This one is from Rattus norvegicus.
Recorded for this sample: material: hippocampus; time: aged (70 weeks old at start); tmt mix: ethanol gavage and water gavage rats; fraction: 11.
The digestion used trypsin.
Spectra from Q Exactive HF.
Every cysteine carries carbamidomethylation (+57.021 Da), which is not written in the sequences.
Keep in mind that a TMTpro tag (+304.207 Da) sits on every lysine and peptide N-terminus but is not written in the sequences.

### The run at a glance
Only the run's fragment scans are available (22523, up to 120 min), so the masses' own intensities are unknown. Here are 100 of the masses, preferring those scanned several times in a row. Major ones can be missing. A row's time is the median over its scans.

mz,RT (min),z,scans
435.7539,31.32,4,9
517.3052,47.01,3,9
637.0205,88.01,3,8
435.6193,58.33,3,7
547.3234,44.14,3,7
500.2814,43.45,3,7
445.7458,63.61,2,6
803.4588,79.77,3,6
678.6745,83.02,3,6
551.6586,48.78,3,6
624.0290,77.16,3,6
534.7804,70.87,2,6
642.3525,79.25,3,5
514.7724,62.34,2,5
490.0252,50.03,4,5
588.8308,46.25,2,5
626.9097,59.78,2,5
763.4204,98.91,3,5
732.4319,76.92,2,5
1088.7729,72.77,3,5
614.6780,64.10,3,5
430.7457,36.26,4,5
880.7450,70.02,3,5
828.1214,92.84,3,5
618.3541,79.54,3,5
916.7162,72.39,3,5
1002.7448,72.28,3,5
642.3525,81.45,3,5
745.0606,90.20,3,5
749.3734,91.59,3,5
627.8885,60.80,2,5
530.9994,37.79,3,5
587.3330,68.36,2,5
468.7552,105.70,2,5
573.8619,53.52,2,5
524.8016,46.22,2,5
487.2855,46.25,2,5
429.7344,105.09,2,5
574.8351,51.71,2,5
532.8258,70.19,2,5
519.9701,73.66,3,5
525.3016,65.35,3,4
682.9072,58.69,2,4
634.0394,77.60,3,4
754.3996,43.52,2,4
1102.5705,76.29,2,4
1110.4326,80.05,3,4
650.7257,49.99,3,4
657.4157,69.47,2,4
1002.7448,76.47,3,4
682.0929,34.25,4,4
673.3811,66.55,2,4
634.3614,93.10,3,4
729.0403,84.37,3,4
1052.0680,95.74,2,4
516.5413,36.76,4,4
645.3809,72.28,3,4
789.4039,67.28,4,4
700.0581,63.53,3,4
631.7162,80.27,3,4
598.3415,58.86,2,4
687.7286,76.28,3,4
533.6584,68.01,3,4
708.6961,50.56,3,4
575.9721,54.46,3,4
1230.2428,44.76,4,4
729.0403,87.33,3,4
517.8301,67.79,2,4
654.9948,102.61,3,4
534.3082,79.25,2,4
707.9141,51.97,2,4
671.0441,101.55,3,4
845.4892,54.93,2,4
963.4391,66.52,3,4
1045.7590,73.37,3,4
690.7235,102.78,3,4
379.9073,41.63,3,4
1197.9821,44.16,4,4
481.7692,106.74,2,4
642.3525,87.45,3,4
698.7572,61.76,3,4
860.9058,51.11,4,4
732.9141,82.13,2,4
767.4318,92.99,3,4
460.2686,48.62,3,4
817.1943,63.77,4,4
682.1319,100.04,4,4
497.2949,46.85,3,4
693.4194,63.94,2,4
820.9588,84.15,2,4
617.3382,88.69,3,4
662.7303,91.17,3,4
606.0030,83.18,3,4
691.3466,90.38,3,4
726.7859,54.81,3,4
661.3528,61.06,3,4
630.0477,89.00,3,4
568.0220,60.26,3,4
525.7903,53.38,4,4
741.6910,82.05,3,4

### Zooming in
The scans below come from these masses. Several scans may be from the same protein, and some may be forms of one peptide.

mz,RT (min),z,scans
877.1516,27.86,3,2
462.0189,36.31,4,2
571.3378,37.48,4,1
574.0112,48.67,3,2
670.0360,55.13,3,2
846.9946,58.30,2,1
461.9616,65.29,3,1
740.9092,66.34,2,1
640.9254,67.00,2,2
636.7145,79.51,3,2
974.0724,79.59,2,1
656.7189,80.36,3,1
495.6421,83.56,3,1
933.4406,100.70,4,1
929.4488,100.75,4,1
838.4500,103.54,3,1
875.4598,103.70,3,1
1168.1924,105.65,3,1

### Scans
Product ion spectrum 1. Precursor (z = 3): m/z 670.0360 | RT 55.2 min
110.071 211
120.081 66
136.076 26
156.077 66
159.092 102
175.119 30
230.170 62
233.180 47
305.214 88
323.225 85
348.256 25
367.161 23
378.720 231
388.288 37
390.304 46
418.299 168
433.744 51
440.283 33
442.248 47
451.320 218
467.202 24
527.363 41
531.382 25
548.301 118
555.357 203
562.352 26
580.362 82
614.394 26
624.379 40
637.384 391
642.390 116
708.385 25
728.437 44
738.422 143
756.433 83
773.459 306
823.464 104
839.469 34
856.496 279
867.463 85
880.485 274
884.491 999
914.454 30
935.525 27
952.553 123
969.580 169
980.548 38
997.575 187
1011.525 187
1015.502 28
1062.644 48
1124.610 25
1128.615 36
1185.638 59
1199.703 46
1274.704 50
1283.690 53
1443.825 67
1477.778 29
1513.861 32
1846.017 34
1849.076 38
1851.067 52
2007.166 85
Peak labels: 451.320 = y1 +K, 580.362 = y2 +E, 637.384 = y3 +G, 823.464 = y4 +W, 880.485 = y5 +G, 1011.525 = y6 +M, 1124.610 = y7 +I, 418.299 = b1 +I, 555.357 = b2 +H, 642.390 = b3 +S, 756.433 = b4 +N, 378.720 = b4++, 884.491 = b5 +Q, 997.575 = b6 +I, 1128.615 = b7 +M, 1185.638 = b8 +G, 562.352 = y2-H2O, 624.379 = b3-H2O, 738.422 = b4-H2O, 867.463 = b5-NH3, 433.744 = b5-H2O++, 980.548 = b6-NH3, 390.304 = a1, 527.363 = a2, 614.394 = a3, 728.437 = a4, 856.496 = a5, 969.580 = a6, 467.202 = int HSNQ, 110.071 = Imm-H, 159.092 = Imm-W, 305.214 = whole tag
Ranked matches: {"IHSNQIMGWGEK": 0.99}
Source protein: non-specific serine/threonine protein kinase (Tnik, A0A0G2K490)

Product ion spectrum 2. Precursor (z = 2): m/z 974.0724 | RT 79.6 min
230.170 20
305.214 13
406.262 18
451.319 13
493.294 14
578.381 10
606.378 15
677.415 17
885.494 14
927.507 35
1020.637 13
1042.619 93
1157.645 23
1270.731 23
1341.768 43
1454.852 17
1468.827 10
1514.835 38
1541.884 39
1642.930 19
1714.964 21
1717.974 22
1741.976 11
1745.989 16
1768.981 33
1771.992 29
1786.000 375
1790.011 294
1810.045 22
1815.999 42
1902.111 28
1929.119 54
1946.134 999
Peak labels: 451.319 = y1 +K, 1020.637 = y6, 1157.645 = y7 +D[+21.9819], 1270.731 = y8 +I, 1341.768 = y9 +A, 1454.852 = y10 +I, 1541.884 = y11 +S, 406.262 = b1 +T, 493.294 = b2 +S, 606.378 = b3 +I, 677.415 = b4 +A, 927.507 = b6 +ID[+21.9819], 578.381 = a3, 305.214 = whole tag
Ranked matches: {"TSIAIDTIINQK + a sodium ion in place of a proton (+21.982 Da) (site open)": 0.40}
Source protein: ATP synthase F(1) complex subunit alpha, mitochondrial (Atp5f1a, P15999), if the peptide is right

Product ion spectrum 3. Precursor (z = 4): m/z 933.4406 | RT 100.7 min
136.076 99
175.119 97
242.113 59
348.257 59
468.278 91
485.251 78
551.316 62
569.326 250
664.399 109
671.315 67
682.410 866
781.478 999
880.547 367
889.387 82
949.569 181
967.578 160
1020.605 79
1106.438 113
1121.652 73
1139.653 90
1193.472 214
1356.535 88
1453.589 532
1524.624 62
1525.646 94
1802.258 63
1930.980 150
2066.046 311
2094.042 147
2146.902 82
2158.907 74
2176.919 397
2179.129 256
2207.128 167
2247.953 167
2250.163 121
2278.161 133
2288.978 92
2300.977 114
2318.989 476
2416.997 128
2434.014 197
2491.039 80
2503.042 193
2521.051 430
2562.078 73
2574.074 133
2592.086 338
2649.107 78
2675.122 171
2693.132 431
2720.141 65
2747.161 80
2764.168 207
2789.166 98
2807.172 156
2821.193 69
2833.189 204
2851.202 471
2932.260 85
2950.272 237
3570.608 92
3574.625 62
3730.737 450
Peak labels: no assignments
Ranked matches: no reliable match

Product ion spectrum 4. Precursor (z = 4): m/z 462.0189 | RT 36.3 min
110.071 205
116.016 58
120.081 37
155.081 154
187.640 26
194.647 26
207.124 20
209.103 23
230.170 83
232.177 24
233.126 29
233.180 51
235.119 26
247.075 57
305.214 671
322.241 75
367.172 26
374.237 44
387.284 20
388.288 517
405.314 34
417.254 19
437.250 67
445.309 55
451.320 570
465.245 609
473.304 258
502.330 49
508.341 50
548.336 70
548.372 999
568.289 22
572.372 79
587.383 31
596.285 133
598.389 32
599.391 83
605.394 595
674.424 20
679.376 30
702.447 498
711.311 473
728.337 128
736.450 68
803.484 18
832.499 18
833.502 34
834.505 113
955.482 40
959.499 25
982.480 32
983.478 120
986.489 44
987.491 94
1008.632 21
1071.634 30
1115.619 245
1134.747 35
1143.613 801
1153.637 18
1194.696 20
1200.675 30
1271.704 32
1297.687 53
Peak labels: 451.320 = y1 +K, 548.372 = y2 +P, 605.394 = y3 +G, 702.447 = y4 +P, 1134.747 = y5 +K, 465.245 = b1 +C, 596.285 = b2 +M, 711.311 = b3 +D, 1143.613 = b4 +K, 1297.687 = b6 +PG, 587.383 = y3-H2O, 437.250 = a1, 568.289 = a2, 1115.619 = a4, 155.081 = int PG, 247.075 = int MD, 548.336 = int DK, 679.376 = int MDK, 305.214 = whole tag
Ranked matches: {"CMDKPGPK": 0.99}
Source protein: Mitochondrial import inner membrane translocase subunit Tim8 A (Timm8a, Q9WVA1)

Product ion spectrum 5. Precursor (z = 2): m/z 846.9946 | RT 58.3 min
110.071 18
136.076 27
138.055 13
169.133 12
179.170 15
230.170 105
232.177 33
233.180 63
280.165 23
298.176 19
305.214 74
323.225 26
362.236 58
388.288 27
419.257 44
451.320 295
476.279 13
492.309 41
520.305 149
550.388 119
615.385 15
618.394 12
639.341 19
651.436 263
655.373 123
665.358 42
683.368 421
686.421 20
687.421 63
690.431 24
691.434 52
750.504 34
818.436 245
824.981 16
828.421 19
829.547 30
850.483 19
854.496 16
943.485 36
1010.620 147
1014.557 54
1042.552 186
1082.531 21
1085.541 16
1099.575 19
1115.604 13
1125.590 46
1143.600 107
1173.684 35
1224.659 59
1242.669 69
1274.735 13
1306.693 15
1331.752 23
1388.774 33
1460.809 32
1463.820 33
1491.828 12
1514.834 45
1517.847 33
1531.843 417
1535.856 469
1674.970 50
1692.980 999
Peak labels: 451.320 = y1 +K, 550.388 = y2 +V, 651.436 = y3 +T, 750.504 = y4 +V, 1010.620 = y6 +YP, 1173.684 = y7 +Y, 1274.735 = y8 +T, 1331.752 = y9 +G, 362.236 = b1 +G, 419.257 = b2 +G, 520.305 = b3 +T, 683.368 = b4 +Y, 943.485 = b6 +YP, 1042.552 = b7 +V, 1143.600 = b8 +T, 1242.669 = b9 +V, 829.547 = y5-H2O, 665.358 = b4-H2O, 828.421 = b5-H2O, 1125.590 = b8-H2O, 1224.659 = b9-H2O, 492.309 = a3, 655.373 = a4, 1014.557 = a7, 1115.604 = a8, 1692.980 = parent, 280.165 = int PVT-H2O, 298.176 = int PVT, 136.076 = Imm-Y, 305.214 = whole tag
Ranked matches: {"GGTYYPVTVK": 0.99}
Source protein: Methylcrotonoyl-CoA carboxylase beta chain, mitochondrial (Mccc2, Q5XIT9)

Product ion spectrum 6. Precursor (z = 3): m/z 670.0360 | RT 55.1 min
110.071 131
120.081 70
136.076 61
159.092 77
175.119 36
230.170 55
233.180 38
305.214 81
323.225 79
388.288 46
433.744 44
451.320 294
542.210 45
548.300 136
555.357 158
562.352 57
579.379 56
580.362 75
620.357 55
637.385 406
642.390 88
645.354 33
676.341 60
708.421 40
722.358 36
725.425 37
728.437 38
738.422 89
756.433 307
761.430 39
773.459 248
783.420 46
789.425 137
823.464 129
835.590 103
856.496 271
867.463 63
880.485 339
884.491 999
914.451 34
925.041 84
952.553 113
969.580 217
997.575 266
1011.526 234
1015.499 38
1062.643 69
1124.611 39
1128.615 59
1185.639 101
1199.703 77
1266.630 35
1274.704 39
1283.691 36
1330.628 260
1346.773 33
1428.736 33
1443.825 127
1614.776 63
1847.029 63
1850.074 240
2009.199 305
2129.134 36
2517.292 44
Same precursor as scan 1 and at about the same time. The peaks in common include that scan's b8, y1, y2, y3, y4, y5, y6 and y7.
Peak labels: 451.320 = y1 +K, 580.362 = y2 +E, 637.385 = y3 +G, 823.464 = y4 +W, 880.485 = y5 +G, 1011.526 = y6 +M, 1124.611 = y7 +I, 555.357 = b2 +IH, 642.390 = b3 +S, 756.433 = b4 +N, 884.491 = b5 +Q, 997.575 = b6 +I, 1128.615 = b7 +M, 1185.639 = b8 +G, 1428.736 = b10 +WG, 562.352 = y2-H2O, 620.357 = y3-NH3, 738.422 = b4-H2O, 867.463 = b5-NH3, 433.744 = b5-H2O++, 728.437 = a4, 856.496 = a5, 969.580 = a6, 110.071 = Imm-H, 159.092 = Imm-W, 305.214 = whole tag
Ranked matches: {"IHSNQIMGWGEK": 0.99}
Source protein: non-specific serine/threonine protein kinase (Tnik, A0A0G2K490)

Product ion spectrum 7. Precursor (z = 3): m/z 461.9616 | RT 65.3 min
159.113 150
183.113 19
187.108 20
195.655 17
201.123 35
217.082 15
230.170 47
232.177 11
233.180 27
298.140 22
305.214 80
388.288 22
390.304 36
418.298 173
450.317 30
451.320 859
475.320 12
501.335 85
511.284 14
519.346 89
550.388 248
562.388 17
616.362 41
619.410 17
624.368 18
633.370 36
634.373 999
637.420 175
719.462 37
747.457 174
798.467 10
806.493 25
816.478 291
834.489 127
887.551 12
Peak labels: 451.320 = y1 +K, 550.388 = y2 +V, 637.420 = y3 +S, 418.298 = b1 +L, 519.346 = b2 +T, 634.373 = b3 +D, 747.457 = b4 +L, 834.489 = b5 +S, 619.410 = y3-H2O, 501.335 = b2-H2O, 616.362 = b3-H2O, 816.478 = b5-H2O, 390.304 = a1, 719.462 = a4, 806.493 = a5, 159.113 = int SV-CO, 183.113 = int LS-H2O, 187.108 = int SV, 201.123 = int LS, 217.082 = int TD, 305.214 = whole tag
Ranked matches: {"LTDLSVK": 0.99}
Source protein: Tyrosine-protein kinase Fyn (Fyn, Q62844)

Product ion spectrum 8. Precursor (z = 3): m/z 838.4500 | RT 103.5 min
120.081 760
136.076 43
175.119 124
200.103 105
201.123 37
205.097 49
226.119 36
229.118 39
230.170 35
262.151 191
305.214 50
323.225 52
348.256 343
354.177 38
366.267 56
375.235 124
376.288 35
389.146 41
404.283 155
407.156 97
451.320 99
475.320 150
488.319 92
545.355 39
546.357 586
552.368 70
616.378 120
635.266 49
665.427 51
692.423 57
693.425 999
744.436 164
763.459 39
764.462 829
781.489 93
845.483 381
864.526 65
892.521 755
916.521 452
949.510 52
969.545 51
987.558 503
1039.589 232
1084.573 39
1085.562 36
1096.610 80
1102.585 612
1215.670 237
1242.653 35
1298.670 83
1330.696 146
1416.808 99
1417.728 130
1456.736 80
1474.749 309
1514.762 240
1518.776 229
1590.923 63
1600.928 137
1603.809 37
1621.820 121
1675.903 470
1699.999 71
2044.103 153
Peak labels: 175.119 = y1 +R, 262.151 = y2 +S, 375.235 = y3 +L, 488.319 = y4 +L, 616.378 = y5 +Q, 744.436 = y6 +Q, 845.483 = y7 +T, 916.521 = y8 +A, 987.558 = y9 +A, 1102.585 = y10 +D, 1215.670 = y11 +L, 1330.696 = y12 +D, 1417.728 = y13 +S, 1474.749 = y14 +G, 1621.820 = y15 +F, 404.283 = b1 +V, 475.320 = b2 +A, 546.357 = b3 +A, 693.425 = b4 +F, 764.462 = b5 +A, 892.521 = b6 +Q, 1039.589 = b7 +F, 1096.610 = b8 +G, 1298.670 = b10 +SD, 969.545 = y9-H2O, 1084.573 = y10-H2O, 1085.562 = y10-NH3, 1456.736 = y14-H2O, 1603.809 = y15-H2O, 376.288 = a1, 665.427 = a4, 864.526 = a6, 200.103 = int AQ, 201.123 = int LS, 205.097 = int FG, 229.118 = int DL, 407.156 = int FGSD, 120.081 = Imm-F, 305.214 = whole tag
Ranked matches: {"VAAFAQFGSDLDAATQQLLSR": 0.99}
Source protein: ATP synthase F(1) complex subunit alpha, mitochondrial (Atp5f1a, P15999)

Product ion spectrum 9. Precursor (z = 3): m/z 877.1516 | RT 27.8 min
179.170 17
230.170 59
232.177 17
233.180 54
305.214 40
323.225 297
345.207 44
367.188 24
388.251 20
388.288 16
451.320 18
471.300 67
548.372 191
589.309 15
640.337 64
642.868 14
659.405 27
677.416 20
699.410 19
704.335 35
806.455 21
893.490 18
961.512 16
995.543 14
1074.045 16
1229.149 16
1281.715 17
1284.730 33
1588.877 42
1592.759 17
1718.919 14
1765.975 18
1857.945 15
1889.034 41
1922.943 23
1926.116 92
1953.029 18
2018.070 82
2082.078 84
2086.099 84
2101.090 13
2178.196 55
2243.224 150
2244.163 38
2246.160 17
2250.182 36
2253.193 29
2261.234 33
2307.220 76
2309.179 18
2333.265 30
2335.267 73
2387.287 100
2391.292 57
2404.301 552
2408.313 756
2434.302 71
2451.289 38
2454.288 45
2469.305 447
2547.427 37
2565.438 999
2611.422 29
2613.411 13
Peak labels: no assignments
Ranked matches: unassigned

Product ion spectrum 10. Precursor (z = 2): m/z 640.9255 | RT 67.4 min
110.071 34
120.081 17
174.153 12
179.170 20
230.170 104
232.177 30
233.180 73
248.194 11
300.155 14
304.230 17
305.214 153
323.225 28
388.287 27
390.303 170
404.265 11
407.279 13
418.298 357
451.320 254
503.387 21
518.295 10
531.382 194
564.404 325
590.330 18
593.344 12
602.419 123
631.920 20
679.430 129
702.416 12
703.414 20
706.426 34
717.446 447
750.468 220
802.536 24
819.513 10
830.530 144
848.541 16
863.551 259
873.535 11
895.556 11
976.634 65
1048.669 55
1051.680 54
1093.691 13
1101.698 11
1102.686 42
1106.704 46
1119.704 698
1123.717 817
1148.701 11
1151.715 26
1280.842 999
Peak labels: no assignments
Ranked matches: no peptide assigned

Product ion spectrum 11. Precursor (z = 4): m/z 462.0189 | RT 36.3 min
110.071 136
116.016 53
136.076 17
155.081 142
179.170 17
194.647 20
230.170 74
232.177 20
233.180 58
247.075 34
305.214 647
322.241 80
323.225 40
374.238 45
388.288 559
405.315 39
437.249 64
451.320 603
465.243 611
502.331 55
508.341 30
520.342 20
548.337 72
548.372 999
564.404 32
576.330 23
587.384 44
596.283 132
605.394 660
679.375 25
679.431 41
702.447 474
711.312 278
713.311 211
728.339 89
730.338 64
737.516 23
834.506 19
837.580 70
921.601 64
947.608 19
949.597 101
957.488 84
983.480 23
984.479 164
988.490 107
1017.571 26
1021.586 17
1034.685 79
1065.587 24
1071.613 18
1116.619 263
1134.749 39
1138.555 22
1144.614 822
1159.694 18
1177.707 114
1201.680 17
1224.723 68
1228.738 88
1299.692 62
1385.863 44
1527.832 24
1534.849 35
Same precursor as scan 4 and at about the same time. Recurring here: that scan's b1, b2, b3, y1, y2, y3, y4 and y5.
Peak labels: 451.320 = y1 +K, 548.372 = y2 +P, 605.394 = y3 +G, 702.447 = y4 +P, 1134.749 = y5 +K, 465.243 = b1 +C, 596.283 = b2 +M, 711.312 = b3 +D, 587.384 = y3-H2O, 437.249 = a1, 155.081 = int PG, 247.075 = int MD, 520.342 = int DK-CO, 548.337 = int DK, 679.375 = int MDK, 305.214 = whole tag
Ranked matches: {"CMDKPGPK": 0.99}
Source protein: Mitochondrial import inner membrane translocase subunit Tim8 A (Timm8a, Q9WVA1)

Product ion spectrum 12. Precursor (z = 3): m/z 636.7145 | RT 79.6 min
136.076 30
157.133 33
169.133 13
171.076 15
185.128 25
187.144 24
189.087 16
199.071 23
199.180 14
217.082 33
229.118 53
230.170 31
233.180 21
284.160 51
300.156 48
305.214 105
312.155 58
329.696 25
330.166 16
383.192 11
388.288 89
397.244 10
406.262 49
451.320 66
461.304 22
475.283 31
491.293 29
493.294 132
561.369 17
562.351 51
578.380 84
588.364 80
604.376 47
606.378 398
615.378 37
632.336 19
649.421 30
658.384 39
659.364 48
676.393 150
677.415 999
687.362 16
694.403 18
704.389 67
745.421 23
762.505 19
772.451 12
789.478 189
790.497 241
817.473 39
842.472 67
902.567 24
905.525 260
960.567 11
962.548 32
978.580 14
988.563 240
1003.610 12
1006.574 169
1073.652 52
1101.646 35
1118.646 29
Peak labels: 451.320 = y1 +K, 676.393 = y3 +N[-17.0265]Q, 789.478 = y4 +I, 902.567 = y5 +I, 1003.610 = y6 +T, 1118.646 = y7 +D, 406.262 = b1 +T, 493.294 = b2 +S, 606.378 = b3 +I, 677.415 = b4 +A, 790.497 = b5 +I, 905.525 = b6 +D, 1006.574 = b7 +T, 561.369 = y2-H2O, 562.351 = y2-NH3, 658.384 = y3-H2O, 659.364 = y3-NH3, 772.451 = y4-NH3, 475.283 = b2-H2O, 588.364 = b3-H2O, 988.563 = b7-H2O, 1101.646 = b8-H2O, 578.380 = a3, 649.421 = a4, 762.505 = a5, 978.580 = a7, 157.133 = int IA-CO, 185.128 = int IA, 189.087 = int DT-CO, 199.071 = int DT-H2O, 217.082 = int DT, 229.118 = int ID, 300.156 = int AID, 312.155 = int IDT-H2O, 330.166 = int IDT, 305.214 = whole tag
Ranked matches: {"TSIAIDTIIN[-17.0265]QK": 0.60, "TSIAIDTIINQ[-17.0265]K": 0.15}
Too few site-determining ions to place the modification firmly.
Source protein: ATP synthase F(1) complex subunit alpha, mitochondrial (Atp5f1a, P15999), if the peptide is right

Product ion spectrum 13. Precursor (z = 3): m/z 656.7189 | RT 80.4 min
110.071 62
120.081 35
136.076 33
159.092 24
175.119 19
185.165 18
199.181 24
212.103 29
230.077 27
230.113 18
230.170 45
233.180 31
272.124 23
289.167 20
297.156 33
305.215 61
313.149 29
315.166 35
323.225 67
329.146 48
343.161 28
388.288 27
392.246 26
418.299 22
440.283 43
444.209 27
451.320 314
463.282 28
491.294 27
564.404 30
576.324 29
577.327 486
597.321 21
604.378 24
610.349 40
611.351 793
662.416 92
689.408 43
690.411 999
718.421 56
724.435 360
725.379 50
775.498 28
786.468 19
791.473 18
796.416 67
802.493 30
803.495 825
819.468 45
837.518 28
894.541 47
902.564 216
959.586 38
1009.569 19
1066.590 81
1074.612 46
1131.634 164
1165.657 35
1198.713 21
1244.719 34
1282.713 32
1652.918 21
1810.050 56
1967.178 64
Peak labels: 451.320 = y1 +K, 611.351 = y2 +C, 724.435 = y3 +I, 837.518 = y4 +L, 894.541 = y5 +G, 1009.569 = y6 +N[+0.9840], 1066.590 = y7 +G, 1165.657 = y8 +V, 392.246 = b1 +S, 463.282 = b2 +A, 577.327 = b3 +N, 690.411 = b4 +I, 803.495 = b5 +L, 902.564 = b6 +V, 959.586 = b7 +G, 1074.612 = b8 +N[+0.9840], 1131.634 = b9 +G, 1244.719 = b10 +L, 786.468 = b5-NH3, 662.416 = a4, 775.498 = a5, 230.077 = int GN[+0.9840]G, 272.124 = int VGN[+0.9840], 329.146 = int VGN[+0.9840]G, 343.161 = int GN[+0.9840]GL, 440.283 = int NILV, 305.215 = whole tag
Ranked matches: {"SANILVGN[+0.9840]GLICK": 0.99}
Source protein: Tyrosine-protein kinase Fyn (Fyn, Q62844)

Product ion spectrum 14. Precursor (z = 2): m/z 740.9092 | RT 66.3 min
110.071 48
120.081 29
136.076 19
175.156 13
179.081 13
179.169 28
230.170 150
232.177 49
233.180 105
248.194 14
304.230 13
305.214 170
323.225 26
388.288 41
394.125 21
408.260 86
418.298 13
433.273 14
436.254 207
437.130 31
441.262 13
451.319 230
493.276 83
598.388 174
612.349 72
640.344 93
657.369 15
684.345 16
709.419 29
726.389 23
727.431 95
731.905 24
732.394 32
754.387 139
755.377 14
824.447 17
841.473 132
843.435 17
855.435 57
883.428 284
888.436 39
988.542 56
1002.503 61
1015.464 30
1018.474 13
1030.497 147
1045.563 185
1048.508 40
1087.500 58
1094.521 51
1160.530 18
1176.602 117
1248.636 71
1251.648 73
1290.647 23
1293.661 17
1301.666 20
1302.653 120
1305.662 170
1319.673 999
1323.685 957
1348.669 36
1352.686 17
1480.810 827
Peak labels: 451.319 = y1 +K, 598.388 = y2 +F, 727.431 = y3 +E, 841.473 = y4 +N, 988.542 = y5 +F, 1045.563 = y6 +G, 436.254 = b1 +M, 493.276 = b2 +G, 640.344 = b3 +F, 754.387 = b4 +N, 883.428 = b5 +E, 1030.497 = b6 +F, 709.419 = y3-H2O, 824.447 = y4-NH3, 408.260 = a1, 612.349 = a3, 726.389 = a4, 855.435 = a5, 1002.503 = a6, 731.905 = parent-H2O++, 732.394 = parent-NH3++, 1480.810 = parent, 120.081 = Imm-F, 305.214 = whole tag
Ranked matches: {"MGFNEFK": 0.99}
Source protein: Grancalcin (Gca, D3ZYI0)

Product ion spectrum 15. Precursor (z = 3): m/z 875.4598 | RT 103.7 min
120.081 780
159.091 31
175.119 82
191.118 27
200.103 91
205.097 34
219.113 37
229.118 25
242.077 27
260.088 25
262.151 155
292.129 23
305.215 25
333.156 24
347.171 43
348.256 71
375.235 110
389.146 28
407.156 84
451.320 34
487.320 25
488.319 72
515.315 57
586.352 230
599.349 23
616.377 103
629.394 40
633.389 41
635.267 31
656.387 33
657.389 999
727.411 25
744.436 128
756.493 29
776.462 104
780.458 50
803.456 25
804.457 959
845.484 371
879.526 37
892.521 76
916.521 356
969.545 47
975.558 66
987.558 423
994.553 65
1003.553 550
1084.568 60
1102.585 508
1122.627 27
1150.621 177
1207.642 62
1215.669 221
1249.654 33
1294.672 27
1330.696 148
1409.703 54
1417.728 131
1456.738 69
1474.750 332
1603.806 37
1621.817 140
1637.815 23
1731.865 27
Relative to scan 8, the neutral mass is about 111.03 Da heavier. The peaks in common include scan 8's y8, y9, y10, y11, y12, y13, y14 and y15. Shifted by that mass: that scan's b1 to 515.315 (b2 here), b2 to 586.352 (b3 here), b3 to 657.389 (b4 here), b4 to 804.457 (b5 here), b6 to 1003.553 (b7 here).
Peak labels: 175.119 = y1 +R, 262.151 = y2 +S, 375.235 = y3 +L, 488.319 = y4 +L, 616.377 = y5 +Q, 744.436 = y6 +Q, 845.484 = y7 +T, 916.521 = y8 +A, 987.558 = y9 +A, 1102.585 = y10 +D, 1215.669 = y11 +L, 1330.696 = y12 +D, 1417.728 = y13 +S, 1474.750 = y14 +G, 1621.817 = y15 +F, 515.315 = b2 +E[-18.0106]V, 586.352 = b3 +A, 657.389 = b4 +A, 804.457 = b5 +F, 1003.553 = b7 +AQ, 1150.621 = b8 +F, 1207.642 = b9 +G, 1294.672 = b10 +S, 1409.703 = b11 +D, 1637.815 = b13 +LD, 599.349 = y5-NH3, 727.411 = y6-NH3, 969.545 = y9-H2O, 1084.568 = y10-H2O, 1456.738 = y14-H2O, 1603.806 = y15-H2O, 1731.865 = y16-H2O, 487.320 = a2, 629.394 = a4, 776.462 = a5, 975.558 = a7, 1122.627 = a8, 191.118 = int AF-CO, 200.103 = int AQ, 205.097 = int FG, 219.113 = int AF, 229.118 = int DL, 242.077 = int GSD-H2O, 260.088 = int GSD, 292.129 = int FGS, 333.156 = int QFG, 347.171 = int FAQ, 407.156 = int FGSD, 120.081 = Imm-F, 305.215 = whole tag
Ranked matches: {"E[-18.0106]VAAFAQFGSDLDAATQQLLSR": 0.85}
Source protein: ATP synthase F(1) complex subunit alpha, mitochondrial (Atp5f1a, P15999)

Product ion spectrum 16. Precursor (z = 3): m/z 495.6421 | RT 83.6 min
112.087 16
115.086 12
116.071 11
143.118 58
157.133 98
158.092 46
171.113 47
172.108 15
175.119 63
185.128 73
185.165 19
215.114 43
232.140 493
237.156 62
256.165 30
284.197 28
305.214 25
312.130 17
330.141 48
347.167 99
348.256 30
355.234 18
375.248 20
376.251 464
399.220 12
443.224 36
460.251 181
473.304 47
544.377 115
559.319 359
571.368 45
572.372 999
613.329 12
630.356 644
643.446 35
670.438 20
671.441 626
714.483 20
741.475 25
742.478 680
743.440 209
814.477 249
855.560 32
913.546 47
Peak labels: 175.119 = y1 +R, 232.140 = y2 +G, 347.167 = y3 +D, 460.251 = y4 +L, 559.319 = y5 +V, 630.356 = y6 +A, 743.440 = y7 +I, 814.477 = y8 +A, 913.546 = y9 +V, 376.251 = b1 +A, 473.304 = b2 +P, 572.372 = b3 +V, 671.441 = b4 +V, 742.478 = b5 +A, 855.560 = b6 +I, 158.092 = y1-NH3, 215.114 = y2-NH3, 330.141 = y3-NH3, 443.224 = y4-NH3, 613.329 = y6-NH3, 348.256 = a1, 544.377 = a3, 643.446 = a4, 714.483 = a5, 143.118 = int VA-CO, 157.133 = int AI-CO, 171.113 = int VA, 185.128 = int AI, 256.165 = int AIA, 284.197 = int VAI, 355.234 = int VAIA, 112.087 = Imm-R-NH3, 305.214 = whole tag
Ranked matches: {"APVVAIAVLDGR": 0.99}
Source protein: Lethal(2) giant larvae protein homolog 1 (Llgl1, G3V6I1)

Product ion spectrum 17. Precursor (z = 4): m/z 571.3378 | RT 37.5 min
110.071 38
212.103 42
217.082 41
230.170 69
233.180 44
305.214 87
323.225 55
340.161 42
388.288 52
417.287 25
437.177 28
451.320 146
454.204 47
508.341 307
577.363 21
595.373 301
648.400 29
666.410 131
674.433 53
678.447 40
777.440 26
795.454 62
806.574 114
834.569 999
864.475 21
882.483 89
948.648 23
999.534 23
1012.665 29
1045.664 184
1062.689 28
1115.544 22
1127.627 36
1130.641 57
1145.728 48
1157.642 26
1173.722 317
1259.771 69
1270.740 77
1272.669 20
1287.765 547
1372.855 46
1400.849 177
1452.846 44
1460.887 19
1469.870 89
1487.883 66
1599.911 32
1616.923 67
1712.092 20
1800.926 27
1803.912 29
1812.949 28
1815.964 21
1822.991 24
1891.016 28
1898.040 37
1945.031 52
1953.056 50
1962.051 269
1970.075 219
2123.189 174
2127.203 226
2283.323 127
Peak labels: 451.320 = y1 +K, 508.341 = y2 +G, 595.373 = y3 +S, 666.410 = y4 +A, 795.454 = y5 +E, 882.483 = y6 +S, 834.569 = b2 +PK, 1045.664 = b4 +PN, 1173.722 = b5 +Q, 1287.765 = b6 +N, 1400.849 = b7 +L, 1487.883 = b8 +S, 1616.923 = b9 +E, 577.363 = y3-H2O, 648.400 = y4-H2O, 777.440 = y5-H2O, 864.475 = y6-H2O, 1270.740 = b6-NH3, 1469.870 = b8-H2O, 1599.911 = b9-NH3, 806.574 = a2, 1145.728 = a5, 1259.771 = a6, 1372.855 = a7, 212.103 = int PN, 217.082 = int SE, 340.161 = int PNQ, 454.204 = int PNQN, 305.214 = whole tag
Ranked matches: {"PKPNQNLSEASGK": 0.99}
Source protein: Synaptopodin (Synpo, Q9Z327)

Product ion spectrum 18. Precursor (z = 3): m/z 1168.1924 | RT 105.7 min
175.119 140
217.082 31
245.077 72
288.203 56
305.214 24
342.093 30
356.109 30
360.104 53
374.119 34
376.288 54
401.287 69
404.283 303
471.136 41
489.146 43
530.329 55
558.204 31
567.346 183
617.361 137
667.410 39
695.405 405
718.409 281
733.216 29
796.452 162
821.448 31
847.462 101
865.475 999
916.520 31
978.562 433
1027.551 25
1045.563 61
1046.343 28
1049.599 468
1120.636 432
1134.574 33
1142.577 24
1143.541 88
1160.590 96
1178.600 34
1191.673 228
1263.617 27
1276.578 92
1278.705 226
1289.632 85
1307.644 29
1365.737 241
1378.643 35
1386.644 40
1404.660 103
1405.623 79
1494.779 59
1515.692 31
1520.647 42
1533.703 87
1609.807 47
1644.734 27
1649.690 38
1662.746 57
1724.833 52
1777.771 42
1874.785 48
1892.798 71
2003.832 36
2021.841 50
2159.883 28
Peak labels: 175.119 = y1 +R, 288.203 = y2 +L, 401.287 = y3 +L, 530.329 = y4 +E, 617.361 = y5 +S, 718.409 = y6 +T, 865.475 = y7 +F, 978.562 = y8 +L, 1049.599 = y9 +A, 1120.636 = y10 +A, 1191.673 = y11 +A, 1278.705 = y12 +S, 1365.737 = y13 +S, 1494.779 = y14 +E, 1609.807 = y15 +D, 1724.833 = y16 +D, 404.283 = b1 +V, 567.346 = b2 +Y, 695.405 = b3 +Q, 796.452 = b4 +T, 1276.578 = b8, 1405.623 = b9 +E, 1520.647 = b10 +D, 1649.690 = b11 +E, 847.462 = y7-H2O, 1143.541 = b7-H2O, 1178.600 = b8-H3PO4, 1307.644 = b9-H3PO4, 376.288 = a1, 667.410 = a3, 217.082 = int TD, 245.077 = int DE, 342.093 = int DED-H2O, 356.109 = int EDE-H2O, 360.104 = int DED, 374.119 = int EDE, 489.146 = int DEDE, 558.204 = int PTDED, 305.214 = whole tag
Ranked matches: {"VYQTS[+79.9663]PTDEDEEDDESSAAALFTSELLR": 0.98}
Source protein: non-specific serine/threonine protein kinase (Tnik, A0A0G2K490)

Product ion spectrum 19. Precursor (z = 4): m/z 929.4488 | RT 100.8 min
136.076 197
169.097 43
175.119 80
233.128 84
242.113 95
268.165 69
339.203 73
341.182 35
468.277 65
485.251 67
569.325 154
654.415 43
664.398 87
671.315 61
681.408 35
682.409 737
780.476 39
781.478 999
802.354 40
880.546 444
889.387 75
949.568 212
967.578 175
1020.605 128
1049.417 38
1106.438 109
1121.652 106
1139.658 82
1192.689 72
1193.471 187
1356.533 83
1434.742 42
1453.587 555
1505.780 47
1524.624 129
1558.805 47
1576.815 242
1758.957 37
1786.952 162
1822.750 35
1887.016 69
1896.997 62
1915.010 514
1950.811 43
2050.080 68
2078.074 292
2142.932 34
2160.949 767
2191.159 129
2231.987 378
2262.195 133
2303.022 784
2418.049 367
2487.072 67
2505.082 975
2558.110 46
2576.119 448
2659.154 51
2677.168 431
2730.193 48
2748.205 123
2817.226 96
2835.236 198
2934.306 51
Peak labels: 175.119 = y1 +R, 485.251 = y3 +YF, 671.315 = y5 +GE, 802.354 = y6 +M, 889.387 = y7 +S, 1049.417 = y8 +C, 1106.438 = y9 +G, 1193.471 = y10 +S, 1356.533 = y11 +Y, 1453.587 = y12 +P, 1524.624 = y13 +A, 2418.049 = y21, 2505.082 = y22 +S, 2576.119 = y23 +A, 2677.168 = y24 +T, 2748.205 = y25 +A, 2835.236 = y26 +S, 2934.306 = y27 +V, 468.277 = b1 +Y, 569.325 = b2 +T, 682.409 = b3 +I, 781.478 = b4 +V, 880.546 = b5 +V, 967.578 = b6 +S, 1139.658 = b8 +AT, 1434.742 = b11 +ASD[+21.9819], 1505.780 = b12 +A, 1576.815 = b13 +A, 1786.952 = b15 +PL, 1915.010 = b16 +Q, 2078.074 = b17 +Y, 2191.159 = b18 +L, 2262.195 = b19 +A, 2487.072 = y22-H2O, 2558.110 = y23-H2O, 2659.154 = y24-H2O, 2730.193 = y25-H2O, 2817.226 = y26-H2O, 664.398 = b3-H2O, 949.568 = b6-H2O, 1020.605 = b7-H2O, 1121.652 = b8-H2O, 1192.689 = b9-H2O, 1558.805 = b13-H2O, 1896.997 = b16-H2O, 654.415 = a3, 1758.957 = a15, 1887.016 = a16, 2050.080 = a17, 169.097 = int AP, 339.203 = int PLQ, 136.076 = Imm-Y
Ranked matches: {"YTIVVSATASDAAPLQYLAPYSGCSMGEYFR with a sodium ion in place of a proton (+21.982 Da); the site is not settled": 0.90}
Source protein: ATP synthase F(1) complex subunit alpha, mitochondrial (Atp5f1a, P15999)

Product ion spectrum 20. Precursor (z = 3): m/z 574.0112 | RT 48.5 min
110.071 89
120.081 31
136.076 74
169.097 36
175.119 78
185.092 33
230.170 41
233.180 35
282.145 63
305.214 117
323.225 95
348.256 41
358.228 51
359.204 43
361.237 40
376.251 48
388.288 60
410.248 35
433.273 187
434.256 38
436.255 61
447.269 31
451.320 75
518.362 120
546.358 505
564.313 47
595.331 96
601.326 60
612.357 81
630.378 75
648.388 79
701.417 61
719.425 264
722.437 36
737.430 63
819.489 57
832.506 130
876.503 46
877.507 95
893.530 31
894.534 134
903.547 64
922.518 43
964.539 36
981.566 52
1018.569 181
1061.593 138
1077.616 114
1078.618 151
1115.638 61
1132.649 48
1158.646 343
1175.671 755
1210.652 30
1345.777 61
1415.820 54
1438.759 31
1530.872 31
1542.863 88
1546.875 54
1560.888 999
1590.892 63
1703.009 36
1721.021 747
Peak labels: 175.119 = y1 +R, 359.204 = y3 +PS, 612.357 = y5 +PR, 893.530 = y8 +PAL, 447.269 = y8++, 1077.616 = y10 +PS, 376.251 = b1 +A, 433.273 = b2 +G, 546.358 = b3 +L, 595.331 = y5-NH3, 876.503 = y8-NH3, 348.256 = a1, 518.362 = a3, 305.214 = whole tag, 1078.618 = y10 M+1
Ranked matches: {"AGLPPSPALPRPSR": 0.99}
Source protein: Synaptopodin (Synpo, Q9Z327)

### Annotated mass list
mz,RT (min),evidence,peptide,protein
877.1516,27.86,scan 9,unknown,-
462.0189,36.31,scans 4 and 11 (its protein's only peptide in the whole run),CMDKPGPK,Timm8a (rests on one peptide)
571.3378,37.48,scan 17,PKPNQNLSEASGK,Synpo
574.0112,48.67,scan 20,AGLPPSPALPRPSR,Synpo
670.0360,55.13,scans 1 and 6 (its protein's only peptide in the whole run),IHSNQIMGWGEK,Tnik (rests on one peptide)
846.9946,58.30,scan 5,GGTYYPVTVK,Mccc2
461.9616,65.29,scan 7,LTDLSVK,Fyn
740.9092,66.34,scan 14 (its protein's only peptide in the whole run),MGFNEFK,Gca (rests on one peptide)
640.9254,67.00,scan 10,unknown,-
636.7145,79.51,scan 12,TSIAIDTIIN[-17.0265]QK (uncertain),"Atp5f1a, if the peptide is right"
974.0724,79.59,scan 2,TSIAIDTIINQK with a sodium ion in place of a proton (+21.982 Da) (unlocalised) (only a guess),"Atp5f1a, if the peptide is right"
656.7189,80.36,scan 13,SANILVGN[+0.9840]GLICK,Fyn
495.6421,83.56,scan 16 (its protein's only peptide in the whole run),APVVAIAVLDGR,Llgl1 (rests on one peptide)
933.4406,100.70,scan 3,unknown,-
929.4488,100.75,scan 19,YTIVVSATASDAAPLQYLAPYSGCSMGEYFR with a sodium ion in place of a proton (+21.982 Da) (unlocalised),Atp5f1a
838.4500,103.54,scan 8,VAAFAQFGSDLDAATQQLLSR,Atp5f1a
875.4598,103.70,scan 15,E[-18.0106]VAAFAQFGSDLDAATQQLLSR,Atp5f1a
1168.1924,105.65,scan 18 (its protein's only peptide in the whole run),VYQTS[+79.9663]PTDEDEEDDESSAAALFTSELLR,Tnik (rests on one peptide)

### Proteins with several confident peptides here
- Scans 1, 6 and 18: 2 peptides of non-specific serine/threonine protein kinase (Tnik, A0A0G2K490). These scans cover residues 981-1008 and 1289-1300 of its 1360 residues.
- Scans 7 and 13: 2 peptides of Tyrosine-protein kinase Fyn (Fyn, Q62844). These scans cover residues 253-259 and 393-405 of its 537 residues.
- Scans 8, 15 and 19: 3 peptides of ATP synthase F(1) complex subunit alpha, mitochondrial (Atp5f1a, P15999). These scans cover residues 271-301 and 442-463 of its 553 residues. Scans 2 and 12 may belong here too.
- Scans 17 and 20: 2 peptides of Synaptopodin (Synpo, Q9Z327). These scans cover residues 700-712 and 851-864 of its 931 residues.